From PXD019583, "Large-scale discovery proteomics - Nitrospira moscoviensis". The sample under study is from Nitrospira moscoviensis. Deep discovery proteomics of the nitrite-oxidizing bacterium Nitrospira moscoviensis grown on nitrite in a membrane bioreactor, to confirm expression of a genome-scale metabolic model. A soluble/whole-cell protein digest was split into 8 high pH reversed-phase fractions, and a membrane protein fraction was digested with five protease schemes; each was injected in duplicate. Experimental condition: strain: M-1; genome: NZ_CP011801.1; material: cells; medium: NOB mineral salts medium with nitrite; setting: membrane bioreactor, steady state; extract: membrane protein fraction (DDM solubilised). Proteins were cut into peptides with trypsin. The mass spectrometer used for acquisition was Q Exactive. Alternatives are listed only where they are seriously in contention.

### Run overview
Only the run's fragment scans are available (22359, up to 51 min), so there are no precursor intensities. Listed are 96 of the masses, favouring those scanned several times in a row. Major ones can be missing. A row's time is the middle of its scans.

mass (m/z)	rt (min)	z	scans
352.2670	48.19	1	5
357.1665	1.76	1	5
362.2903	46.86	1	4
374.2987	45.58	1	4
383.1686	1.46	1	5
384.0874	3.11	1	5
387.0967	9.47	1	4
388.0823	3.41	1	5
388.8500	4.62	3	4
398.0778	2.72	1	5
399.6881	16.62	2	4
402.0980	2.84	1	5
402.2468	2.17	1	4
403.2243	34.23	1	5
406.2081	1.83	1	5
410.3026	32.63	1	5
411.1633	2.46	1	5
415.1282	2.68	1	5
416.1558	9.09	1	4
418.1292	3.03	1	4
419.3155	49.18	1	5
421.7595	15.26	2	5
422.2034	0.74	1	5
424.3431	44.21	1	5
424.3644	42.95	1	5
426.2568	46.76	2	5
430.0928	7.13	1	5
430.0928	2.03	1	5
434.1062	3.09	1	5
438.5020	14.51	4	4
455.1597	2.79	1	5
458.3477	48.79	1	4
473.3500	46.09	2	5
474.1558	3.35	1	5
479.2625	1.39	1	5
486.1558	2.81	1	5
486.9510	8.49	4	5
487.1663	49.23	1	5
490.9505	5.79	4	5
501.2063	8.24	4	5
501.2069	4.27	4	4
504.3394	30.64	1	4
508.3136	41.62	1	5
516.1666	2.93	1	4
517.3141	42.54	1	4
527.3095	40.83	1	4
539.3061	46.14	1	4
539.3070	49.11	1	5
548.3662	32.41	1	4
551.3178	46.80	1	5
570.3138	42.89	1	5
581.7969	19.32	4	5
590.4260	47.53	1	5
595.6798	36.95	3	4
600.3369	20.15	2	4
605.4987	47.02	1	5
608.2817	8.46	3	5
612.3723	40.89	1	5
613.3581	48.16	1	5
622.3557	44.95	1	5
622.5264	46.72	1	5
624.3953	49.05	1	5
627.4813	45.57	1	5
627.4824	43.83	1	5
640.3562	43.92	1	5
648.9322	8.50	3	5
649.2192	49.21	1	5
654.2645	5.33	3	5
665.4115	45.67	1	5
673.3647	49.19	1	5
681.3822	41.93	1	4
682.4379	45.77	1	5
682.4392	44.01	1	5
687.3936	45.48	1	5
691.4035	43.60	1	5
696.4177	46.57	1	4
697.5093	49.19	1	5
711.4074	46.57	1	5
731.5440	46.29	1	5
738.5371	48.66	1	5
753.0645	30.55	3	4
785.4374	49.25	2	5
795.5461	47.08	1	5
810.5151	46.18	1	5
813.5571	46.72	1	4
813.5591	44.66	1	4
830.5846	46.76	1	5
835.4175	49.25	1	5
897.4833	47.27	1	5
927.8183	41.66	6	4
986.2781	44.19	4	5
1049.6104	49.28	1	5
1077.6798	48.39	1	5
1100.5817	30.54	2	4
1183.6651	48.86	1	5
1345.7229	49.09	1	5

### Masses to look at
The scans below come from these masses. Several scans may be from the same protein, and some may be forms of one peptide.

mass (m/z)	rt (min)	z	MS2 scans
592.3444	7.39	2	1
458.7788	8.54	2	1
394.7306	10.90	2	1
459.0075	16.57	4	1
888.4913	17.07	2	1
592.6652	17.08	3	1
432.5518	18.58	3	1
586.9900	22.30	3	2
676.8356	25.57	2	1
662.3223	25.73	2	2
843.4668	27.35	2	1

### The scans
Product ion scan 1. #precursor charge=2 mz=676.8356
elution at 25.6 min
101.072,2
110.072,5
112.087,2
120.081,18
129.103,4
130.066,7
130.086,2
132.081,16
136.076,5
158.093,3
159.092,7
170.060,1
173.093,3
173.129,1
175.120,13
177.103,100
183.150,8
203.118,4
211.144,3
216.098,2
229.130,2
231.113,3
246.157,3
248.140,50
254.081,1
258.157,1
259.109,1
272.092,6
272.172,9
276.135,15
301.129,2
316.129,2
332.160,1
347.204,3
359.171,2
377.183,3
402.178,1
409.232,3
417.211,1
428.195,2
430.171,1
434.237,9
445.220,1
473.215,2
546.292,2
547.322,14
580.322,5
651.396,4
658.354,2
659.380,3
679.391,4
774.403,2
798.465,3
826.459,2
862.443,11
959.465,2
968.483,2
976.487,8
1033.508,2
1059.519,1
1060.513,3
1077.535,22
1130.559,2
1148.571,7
Shortlist:
1. (+57.02)-FATNWELSTAR | 0.85
Source protein: OmpA-like domain-containing protein (NITMOv2_2507, A0A0K2GD97)
Identified fragments: {"imm. R-NH3": 112.087, "imm. F": 120.081, "y1-NH3": 158.093, "imm. W": 159.092, "int AT": 173.093, "y1": 175.120, "a1": 177.103, "int TN": 216.098, "y2-NH3": 229.130, "y2": 246.157, "a2": 248.140, "b2": 276.135, "int NW": 301.129, "int WE": 316.129, "y3": 347.204, "b3-H2O": 359.171, "b3": 377.183, "int TNW": 402.178, "y4-NH3": 417.211, "int NWE": 430.171, "y4": 434.237, "b4-H2O": 473.215, "y5": 547.322, "y6-H2O": 658.354, "y7": 862.443, "y8-NH3": 959.465, "y8": 976.487, "y9-H2O": 1059.519, "y9-NH3": 1060.513, "y9": 1077.535, "y10-H2O": 1130.559, "y10": 1148.571}

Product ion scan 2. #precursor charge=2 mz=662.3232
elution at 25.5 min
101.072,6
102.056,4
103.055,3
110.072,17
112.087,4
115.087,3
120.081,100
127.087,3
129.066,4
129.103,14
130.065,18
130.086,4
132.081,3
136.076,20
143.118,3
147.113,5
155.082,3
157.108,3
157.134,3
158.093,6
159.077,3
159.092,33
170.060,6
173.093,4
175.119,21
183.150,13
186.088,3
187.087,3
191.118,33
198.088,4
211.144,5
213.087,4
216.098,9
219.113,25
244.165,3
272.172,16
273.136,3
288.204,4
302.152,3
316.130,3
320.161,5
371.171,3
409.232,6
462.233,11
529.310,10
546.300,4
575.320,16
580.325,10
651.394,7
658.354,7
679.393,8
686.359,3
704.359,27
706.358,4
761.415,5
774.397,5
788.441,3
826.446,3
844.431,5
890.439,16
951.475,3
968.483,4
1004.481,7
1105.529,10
Shortlist:
1. FATNWELS(+27.99)TAR | 0.50
2. FATNWELST(+27.99)AR | 0.40
The fragments leave the site open.
Source protein: OmpA-like domain-containing protein (NITMOv2_2507, A0A0K2GD97)
Identified fragments for the first candidate: {"imm. E": 102.056, "imm. R-NH3": 112.087, "imm. F": 120.081, "int AT-H2O": 155.082, "y1-H2O": 157.108, "y1-NH3": 158.093, "imm. W": 159.092, "int AT": 173.093, "y1": 175.119, "a2": 191.118, "int TN-H2O": 198.088, "int TN": 216.098, "b2": 219.113, "b3-H2O": 302.152, "int WE": 316.130, "b3": 320.161, "y4": 462.233, "y5": 575.320, "y6": 704.359, "y7": 890.439, "y8": 1004.481, "y9": 1105.529}

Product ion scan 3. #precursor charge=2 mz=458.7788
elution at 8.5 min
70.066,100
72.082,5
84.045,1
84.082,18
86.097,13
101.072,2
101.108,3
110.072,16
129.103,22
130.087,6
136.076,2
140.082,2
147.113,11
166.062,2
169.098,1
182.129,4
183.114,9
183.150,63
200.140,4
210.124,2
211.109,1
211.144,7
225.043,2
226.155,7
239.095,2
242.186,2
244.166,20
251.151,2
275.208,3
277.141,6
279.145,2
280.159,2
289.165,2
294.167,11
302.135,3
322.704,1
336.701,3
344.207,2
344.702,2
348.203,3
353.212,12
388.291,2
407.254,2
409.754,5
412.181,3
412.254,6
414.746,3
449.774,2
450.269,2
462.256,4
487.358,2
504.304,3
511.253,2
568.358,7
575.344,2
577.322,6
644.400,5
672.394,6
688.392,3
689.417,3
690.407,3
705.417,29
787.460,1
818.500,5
Shortlist:
1. QVSDVLKK | 0.90
Source protein: OmpA-like domain-containing protein (NITMOv2_2507, A0A0K2GD97)
Identified fragments: {"imm. V": 72.082, "imm. Q-NH3": 84.045, "imm. K-NH3": 84.082, "imm. L/I": 86.097, "a1": 101.072, "imm. K": 101.108, "y1-H2O": 129.103, "y1-NH3": 130.087, "y1": 147.113, "a2": 200.140, "b2-H2O": 210.124, "b2-NH3": 211.109, "y2": 275.208, "y6-NH3²⁺": 336.701, "y3": 388.291, "b4-H2O": 412.181, "precursor-H2O²⁺": 449.774, "precursor-NH3²⁺": 450.269, "y4": 487.358, "b5-H2O": 511.253, "y6-NH3": 672.394, "y6": 689.417}

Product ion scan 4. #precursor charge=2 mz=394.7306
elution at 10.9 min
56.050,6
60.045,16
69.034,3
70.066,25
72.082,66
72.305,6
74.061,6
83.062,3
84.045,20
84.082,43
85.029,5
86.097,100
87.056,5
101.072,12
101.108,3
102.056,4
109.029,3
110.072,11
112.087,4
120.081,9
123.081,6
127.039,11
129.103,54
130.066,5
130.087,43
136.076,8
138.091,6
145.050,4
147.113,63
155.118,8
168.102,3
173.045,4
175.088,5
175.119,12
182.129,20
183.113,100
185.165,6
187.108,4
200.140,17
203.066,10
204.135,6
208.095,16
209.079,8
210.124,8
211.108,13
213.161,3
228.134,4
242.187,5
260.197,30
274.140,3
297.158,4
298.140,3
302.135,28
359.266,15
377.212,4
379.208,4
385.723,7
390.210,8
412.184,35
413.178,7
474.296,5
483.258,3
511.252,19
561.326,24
Relative to scan 3, this peptide measures about 128.10 Da lighter. Recurring here: that scan's y1. Moved by the same mass: that scan's y3 to 260.197 (y2 here), y4 to 359.266 (y3 here), y6 to 561.326 (y5 here).
Shortlist:
1. QVSDVLK | 0.99
Source protein: OmpA-like domain-containing protein (NITMOv2_2507, A0A0K2GD97)
Identified fragments: {"imm. S": 60.045, "imm. V": 72.082, "imm. Q-NH3": 84.045, "imm. K-NH3": 84.082, "imm. L/I": 86.097, "a1": 101.072, "imm. K": 101.108, "y1-H2O": 129.103, "y1-NH3": 130.087, "y1": 147.113, "int VL-CO": 185.165, "int VS": 187.108, "a2": 200.140, "int SD": 203.066, "b2-H2O": 210.124, "b2-NH3": 211.108, "int VL": 213.161, "b2": 228.134, "y2-H2O": 242.187, "y2": 260.197, "b3-H2O": 297.158, "b3-NH3": 298.140, "int VSD": 302.135, "y3": 359.266, "precursor-H2O²⁺": 385.723, "b4-H2O": 412.184, "y4": 474.296, "b5-H2O": 511.252, "y5": 561.326}

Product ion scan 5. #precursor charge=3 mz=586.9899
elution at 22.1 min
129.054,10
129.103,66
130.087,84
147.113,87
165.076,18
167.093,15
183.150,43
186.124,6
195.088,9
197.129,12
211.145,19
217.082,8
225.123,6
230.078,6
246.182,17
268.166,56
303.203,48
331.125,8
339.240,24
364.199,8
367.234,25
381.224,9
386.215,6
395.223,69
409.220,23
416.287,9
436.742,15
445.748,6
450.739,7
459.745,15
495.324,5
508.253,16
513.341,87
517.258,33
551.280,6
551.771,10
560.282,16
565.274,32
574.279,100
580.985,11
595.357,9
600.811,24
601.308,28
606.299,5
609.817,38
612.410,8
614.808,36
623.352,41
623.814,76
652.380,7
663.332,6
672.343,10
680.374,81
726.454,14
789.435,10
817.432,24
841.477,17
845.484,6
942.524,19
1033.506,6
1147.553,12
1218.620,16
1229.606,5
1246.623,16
Shortlist:
1. (-17.03)-QIRIEGHTDNVPIGVK | 0.99
Source protein: OmpA-like domain-containing protein (NITMOv2_2507, A0A0K2GD97)
Identified fragments: {"y1-H2O": 129.103, "y1-NH3": 130.087, "y1": 147.113, "int GH-CO": 167.093, "int PI-CO": 183.150, "int GH": 195.088, "a2": 197.129, "int PI": 211.145, "int TD": 217.082, "b2": 225.123, "int DN": 230.078, "y2": 246.182, "int PIG": 268.166, "y3": 303.203, "int TDN": 331.125, "b3-NH3": 364.199, "int VPIG": 367.234, "b3": 381.224, "b7²⁺": 409.220, "y4": 416.287, "b8-H2O²⁺": 450.739, "b8²⁺": 459.745, "b9-H2O²⁺": 508.253, "y5": 513.341, "b9²⁺": 517.258, "b10-H2O²⁺": 565.274, "b10²⁺": 574.279, "precursor-H2O³⁺": 580.985, "a5": 595.357, "y6": 612.410, "b11-H2O²⁺": 614.808, "b5": 623.352, "b11²⁺": 623.814, "a6": 652.380, "b12-H2O²⁺": 663.332, "b12²⁺": 672.343, "b6": 680.374, "y7": 726.454, "a7": 789.435, "b7": 817.432, "y8": 841.477, "y9": 942.524, "b9": 1033.506, "b10": 1147.553, "a11": 1218.620, "b11": 1246.623}

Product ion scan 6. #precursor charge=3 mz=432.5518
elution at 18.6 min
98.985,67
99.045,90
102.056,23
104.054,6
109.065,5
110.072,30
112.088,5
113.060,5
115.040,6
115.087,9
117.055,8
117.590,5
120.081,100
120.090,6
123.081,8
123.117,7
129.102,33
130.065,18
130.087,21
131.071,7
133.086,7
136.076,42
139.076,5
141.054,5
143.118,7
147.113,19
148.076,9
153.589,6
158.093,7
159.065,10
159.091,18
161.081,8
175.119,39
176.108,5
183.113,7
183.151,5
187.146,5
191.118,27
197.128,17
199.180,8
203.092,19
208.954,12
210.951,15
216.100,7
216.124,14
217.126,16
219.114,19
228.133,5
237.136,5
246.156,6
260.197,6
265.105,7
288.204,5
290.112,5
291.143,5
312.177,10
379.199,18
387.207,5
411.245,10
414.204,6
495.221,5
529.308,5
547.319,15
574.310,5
Against scan 1, this peptide measures about 57.02 Da lighter. Shared peaks include scan 1's y1, y2 and y5. Shifted by that mass: scan 1's b2 to 219.114.
Shortlist:
1. FATNWELSTAR | 0.90
Source protein: OmpA-like domain-containing protein (NITMOv2_2507, A0A0K2GD97)
Identified fragments: {"imm. E": 102.056, "imm. R-NH3": 112.088, "imm. F": 120.081, "y1-NH3": 158.093, "imm. W": 159.091, "y1": 175.119, "a2": 191.118, "b2": 219.114, "y2": 246.156, "y5-H2O": 529.308, "y5": 547.319}

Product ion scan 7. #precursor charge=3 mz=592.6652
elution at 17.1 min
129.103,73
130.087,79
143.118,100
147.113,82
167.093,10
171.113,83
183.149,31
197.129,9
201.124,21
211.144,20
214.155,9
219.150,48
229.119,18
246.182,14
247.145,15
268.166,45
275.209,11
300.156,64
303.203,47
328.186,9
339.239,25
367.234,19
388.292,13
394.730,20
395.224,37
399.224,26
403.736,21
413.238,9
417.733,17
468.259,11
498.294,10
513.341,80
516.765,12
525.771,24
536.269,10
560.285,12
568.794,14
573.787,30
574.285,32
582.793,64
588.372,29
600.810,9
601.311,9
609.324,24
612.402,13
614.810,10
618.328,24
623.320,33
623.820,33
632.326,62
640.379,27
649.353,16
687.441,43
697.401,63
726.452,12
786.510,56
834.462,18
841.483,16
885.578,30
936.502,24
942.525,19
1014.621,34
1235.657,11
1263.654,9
Against scan 5, this peptide measures about 17.03 Da heavier. Recurring here: that scan's y1, y2, y3, y5, y7, y8 and y9. Shifted by that mass, divided by the ion's charge: scan 5's b5 to 640.379, b6 to 697.401, b7 to 834.462, b7²⁺ to 417.733, b8²⁺ to 468.259.
Shortlist:
1. QIRIEGHTDNVPIGVK | 0.99
Source protein: OmpA-like domain-containing protein (NITMOv2_2507, A0A0K2GD97)
Identified fragments: {"y1-H2O": 129.103, "y1-NH3": 130.087, "y1": 147.113, "int PI-CO": 183.149, "int VP": 197.129, "int PI": 211.144, "a2": 214.155, "y2": 246.182, "int PIG": 268.166, "y3": 303.203, "int VPIG": 367.234, "b7²⁺": 417.733, "b8²⁺": 468.259, "y5": 513.341, "b9-H2O²⁺": 516.765, "b9²⁺": 525.771, "b10-H2O²⁺": 573.787, "b10-NH3²⁺": 574.285, "b10²⁺": 582.793, "b11-H2O²⁺": 623.320, "b11-NH3²⁺": 623.820, "b11²⁺": 632.326, "b5": 640.379, "b6": 697.401, "y7": 726.452, "b7": 834.462, "y8": 841.483, "y9": 942.525, "a11": 1235.657, "b11": 1263.654}
Another precursor seems to contribute: AVEVVVAELKK (2+), giving b2 171.113, y2 275.209, b3 300.156, y3 388.292, b4 399.224, b5 498.294, y5 588.372, y6 687.441, y7 786.510, y8 885.578, y9 1014.621

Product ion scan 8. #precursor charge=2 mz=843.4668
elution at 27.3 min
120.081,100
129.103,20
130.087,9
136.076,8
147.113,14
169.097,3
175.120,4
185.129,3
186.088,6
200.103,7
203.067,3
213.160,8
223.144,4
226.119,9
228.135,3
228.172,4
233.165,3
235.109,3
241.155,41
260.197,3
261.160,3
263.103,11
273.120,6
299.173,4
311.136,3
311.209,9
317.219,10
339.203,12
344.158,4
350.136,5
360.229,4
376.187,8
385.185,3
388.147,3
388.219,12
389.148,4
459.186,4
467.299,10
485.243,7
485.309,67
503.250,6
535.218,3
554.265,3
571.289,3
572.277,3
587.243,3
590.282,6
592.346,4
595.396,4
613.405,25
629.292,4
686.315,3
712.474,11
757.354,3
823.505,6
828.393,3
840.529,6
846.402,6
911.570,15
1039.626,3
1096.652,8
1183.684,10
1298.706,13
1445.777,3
Shortlist:
1. (+27.99)-VLFDSGQAQVKPAGLK | 0.85
Source protein: OmpA-like domain-containing protein (NITMOv2_2507, A0A0K2GD97)
Identified fragments: {"imm. F": 120.081, "y1-H2O": 129.103, "y1-NH3": 130.087, "y1": 147.113, "int PA": 169.097, "int GQ": 186.088, "int QA": 200.103, "int DS": 203.067, "a2": 213.160, "b2-H2O": 223.144, "int PAG": 226.119, "int QV": 228.135, "int VK": 228.172, "int LF-CO": 233.165, "int FD-CO": 235.109, "b2": 241.155, "y2": 260.197, "int LF": 261.160, "int FD": 263.103, "int SGQ": 273.120, "int AQV": 299.173, "y3": 317.219, "int PAGL": 339.203, "int SGQA": 344.158, "int FDS": 350.136, "a3": 360.229, "int LFD": 376.187, "int GQAQ": 385.185, "int DSGQ": 388.147, "b3": 388.219, "b4-H2O": 485.243, "y5": 485.309, "b4": 503.250, "b5-H2O": 572.277, "b5": 590.282, "y12²⁺": 592.346, "y6": 613.405, "b6-H2O": 629.292, "y7": 712.474, "b7-H2O": 757.354, "y8-NH3": 823.505, "b8-H2O": 828.393, "y8": 840.529, "b8": 846.402, "y9": 911.570, "y10": 1039.626, "y11": 1096.652, "y12": 1183.684, "y13": 1298.706, "y14": 1445.777}

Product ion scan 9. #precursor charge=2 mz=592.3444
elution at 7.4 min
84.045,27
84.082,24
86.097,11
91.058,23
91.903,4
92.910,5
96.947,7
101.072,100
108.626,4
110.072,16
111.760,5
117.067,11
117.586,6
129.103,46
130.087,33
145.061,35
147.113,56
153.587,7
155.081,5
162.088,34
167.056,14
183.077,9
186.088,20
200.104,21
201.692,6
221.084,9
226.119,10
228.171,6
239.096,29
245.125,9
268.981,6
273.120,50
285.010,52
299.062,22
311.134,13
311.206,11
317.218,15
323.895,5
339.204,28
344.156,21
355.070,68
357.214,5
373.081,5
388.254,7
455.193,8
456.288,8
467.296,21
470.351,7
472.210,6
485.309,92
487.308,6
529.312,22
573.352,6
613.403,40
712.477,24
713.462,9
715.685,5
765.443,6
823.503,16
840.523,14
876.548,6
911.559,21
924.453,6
Compared with scan 8, this peptide measures about 502.24 Da lighter. Recurring here: that scan's y1, y3, y5, y6, y7, y8 and y9. Shifted by that mass: scan 8's b8 to 344.156 (b4 here).
Shortlist:
1. SGQAQVKPAGLK | 0.99
Source protein: OmpA-like domain-containing protein (NITMOv2_2507, A0A0K2GD97)
Identified fragments: {"imm. Q-NH3": 84.045, "imm. K-NH3": 84.082, "imm. L/I": 86.097, "imm. Q": 101.072, "a2": 117.067, "y1-H2O": 129.103, "y1-NH3": 130.087, "b2": 145.061, "y1": 147.113, "int PAG": 226.119, "a3": 245.125, "b3": 273.120, "y3": 317.218, "int PAGL": 339.204, "b4": 344.156, "y4": 388.254, "b5-NH3": 455.193, "y9²⁺": 456.288, "b5": 472.210, "y5": 485.309, "y6": 613.403, "y7": 712.477, "y8-NH3": 823.503, "y8": 840.523, "y9": 911.559}

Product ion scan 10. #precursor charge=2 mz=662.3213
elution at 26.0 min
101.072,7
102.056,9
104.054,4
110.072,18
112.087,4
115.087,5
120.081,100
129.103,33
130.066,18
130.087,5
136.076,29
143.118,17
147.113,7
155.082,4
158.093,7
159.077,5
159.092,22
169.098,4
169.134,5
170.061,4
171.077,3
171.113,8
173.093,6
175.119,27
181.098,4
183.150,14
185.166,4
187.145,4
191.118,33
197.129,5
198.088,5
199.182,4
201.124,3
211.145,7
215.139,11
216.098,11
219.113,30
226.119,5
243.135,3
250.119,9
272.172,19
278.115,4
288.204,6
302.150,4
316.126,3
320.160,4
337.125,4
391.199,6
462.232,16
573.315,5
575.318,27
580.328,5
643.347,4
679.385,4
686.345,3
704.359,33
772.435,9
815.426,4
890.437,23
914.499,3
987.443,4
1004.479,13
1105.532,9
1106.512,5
Shortlist:
1. FATNWELS(+27.99)TAR | 0.50
2. FATNWELST(+27.99)AR | 0.40
The fragments leave the site open.
Source protein: OmpA-like domain-containing protein (NITMOv2_2507, A0A0K2GD97)
Identified fragments for the first candidate: {"imm. E": 102.056, "imm. R-NH3": 112.087, "imm. F": 120.081, "int AT-H2O": 155.082, "y1-NH3": 158.093, "imm. W": 159.092, "int AT": 173.093, "y1": 175.119, "a2": 191.118, "int TN-H2O": 198.088, "int EL-CO": 215.139, "int TN": 216.098, "b2": 219.113, "int EL": 243.135, "b3-H2O": 302.150, "b3": 320.160, "y4": 462.232, "y5": 575.318, "y6-H2O": 686.345, "y6": 704.359, "y7": 890.437, "y8-NH3": 987.443, "y8": 1004.479, "y9": 1105.532}

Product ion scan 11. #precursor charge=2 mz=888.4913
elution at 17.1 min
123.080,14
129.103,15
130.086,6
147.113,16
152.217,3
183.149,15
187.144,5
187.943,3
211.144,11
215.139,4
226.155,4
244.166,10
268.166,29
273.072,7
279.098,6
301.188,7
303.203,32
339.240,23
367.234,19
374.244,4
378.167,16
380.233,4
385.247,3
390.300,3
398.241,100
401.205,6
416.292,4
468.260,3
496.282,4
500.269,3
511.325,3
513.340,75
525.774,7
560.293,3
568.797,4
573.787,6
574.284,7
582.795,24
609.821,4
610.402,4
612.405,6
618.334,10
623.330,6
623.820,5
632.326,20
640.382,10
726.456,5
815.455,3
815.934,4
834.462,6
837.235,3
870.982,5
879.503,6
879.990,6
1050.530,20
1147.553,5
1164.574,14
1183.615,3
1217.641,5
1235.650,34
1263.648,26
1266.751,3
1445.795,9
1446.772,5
The same neutral mass as scan 7, in a different charge state and at about the same time. The peaks in common include scan 7's b9²⁺, b10²⁺, b11, b11²⁺, y1, y3, y5 and y7.
Shortlist:
1. QIRIEGHTDNVPIGVK | 0.99
Source protein: OmpA-like domain-containing protein (NITMOv2_2507, A0A0K2GD97)
Identified fragments: {"y1-H2O": 129.103, "y1-NH3": 130.086, "y1": 147.113, "int PI-CO": 183.149, "int PI": 211.144, "int PIG": 268.166, "y3": 303.203, "int VPIG": 367.234, "y4": 416.292, "b8²⁺": 468.260, "b4": 511.325, "y5": 513.340, "b9²⁺": 525.774, "y11-NH3²⁺": 560.293, "y11²⁺": 568.797, "b10-H2O²⁺": 573.787, "b10-NH3²⁺": 574.284, "b10²⁺": 582.795, "y6": 612.405, "b11-H2O²⁺": 623.330, "b11-NH3²⁺": 623.820, "b11²⁺": 632.326, "b5": 640.382, "y7": 726.456, "b15²⁺": 815.455, "y15-NH3²⁺": 815.934, "b7": 834.462, "precursor-H2O²⁺": 879.503, "precursor-NH3²⁺": 879.990, "b9": 1050.530, "b10-NH3": 1147.553, "b10": 1164.574, "a11": 1235.650, "b11": 1263.648}

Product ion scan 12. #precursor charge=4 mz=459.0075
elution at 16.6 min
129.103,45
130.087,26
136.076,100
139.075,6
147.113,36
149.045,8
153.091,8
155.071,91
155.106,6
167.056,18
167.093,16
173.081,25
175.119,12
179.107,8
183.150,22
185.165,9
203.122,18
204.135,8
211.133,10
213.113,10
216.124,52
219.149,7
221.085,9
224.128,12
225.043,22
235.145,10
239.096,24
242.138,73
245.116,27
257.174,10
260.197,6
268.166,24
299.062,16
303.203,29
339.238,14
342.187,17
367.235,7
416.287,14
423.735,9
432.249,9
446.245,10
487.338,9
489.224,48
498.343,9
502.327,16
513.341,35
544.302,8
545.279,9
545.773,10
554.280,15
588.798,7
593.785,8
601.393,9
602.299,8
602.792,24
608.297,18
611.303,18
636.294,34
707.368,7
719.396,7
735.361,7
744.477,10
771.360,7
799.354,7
Shortlist:
1. QIRIEGH(+57.02)TDNVPIGVK | 0.20
2. (+57.02)-QIRIEGHTDNVPIGVK | 0.10
3. QIRIE(+57.02)GHTDNVPIGVK | 0.05
The fragments leave the site open.
Source protein: OmpA-like domain-containing protein (NITMOv2_2507, A0A0K2GD97), if the peptide is right
Identified fragments for the first candidate: {"y1-H2O": 129.103, "y1-NH3": 130.087, "y1": 147.113, "y5²⁺": 257.174, "int PIG": 268.166, "y3": 303.203, "int VPIG": 367.235, "y4": 416.287, "b7²⁺": 446.245, "y5": 513.341, "b9-H2O²⁺": 545.279, "b9-NH3²⁺": 545.773, "b9²⁺": 554.280, "b10-H2O²⁺": 602.299, "b10-NH3²⁺": 602.792, "b10²⁺": 611.303}

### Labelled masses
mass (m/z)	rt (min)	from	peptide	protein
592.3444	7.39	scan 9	SGQAQVKPAGLK	OmpA-like domain-containing protein (A0A0K2GD97)
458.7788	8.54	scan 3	QVSDVLKK	OmpA-like domain-containing protein (A0A0K2GD97)
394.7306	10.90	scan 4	QVSDVLK	OmpA-like domain-containing protein (A0A0K2GD97)
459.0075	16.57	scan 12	QIRIEGH(+57.02)TDNVPIGVK (only a guess)	OmpA-like domain-containing protein (A0A0K2GD97), if the peptide is right
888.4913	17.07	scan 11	QIRIEGHTDNVPIGVK	OmpA-like domain-containing protein (A0A0K2GD97)
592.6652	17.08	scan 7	QIRIEGHTDNVPIGVK	OmpA-like domain-containing protein (A0A0K2GD97)
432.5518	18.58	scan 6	FATNWELSTAR	OmpA-like domain-containing protein (A0A0K2GD97)
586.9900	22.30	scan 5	(-17.03)-QIRIEGHTDNVPIGVK	OmpA-like domain-containing protein (A0A0K2GD97)
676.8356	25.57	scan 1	(+57.02)-FATNWELSTAR	OmpA-like domain-containing protein (A0A0K2GD97)
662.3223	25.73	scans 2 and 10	FATNWELS(+27.99)TAR (site uncertain)	OmpA-like domain-containing protein (A0A0K2GD97)
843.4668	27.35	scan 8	(+27.99)-VLFDSGQAQVKPAGLK	OmpA-like domain-containing protein (A0A0K2GD97)

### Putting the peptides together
- Scans 1, 2, 3, 4, 5, 6, 7, 8, 9, 10 and 11: 6 peptides of OmpA-like domain-containing protein (NITMOv2_2507, A0A0K2GD97). These scans cover residues 390-405, 409-416, 421-436 and 441-451 of its 513 residues. Scan 12 may belong here too.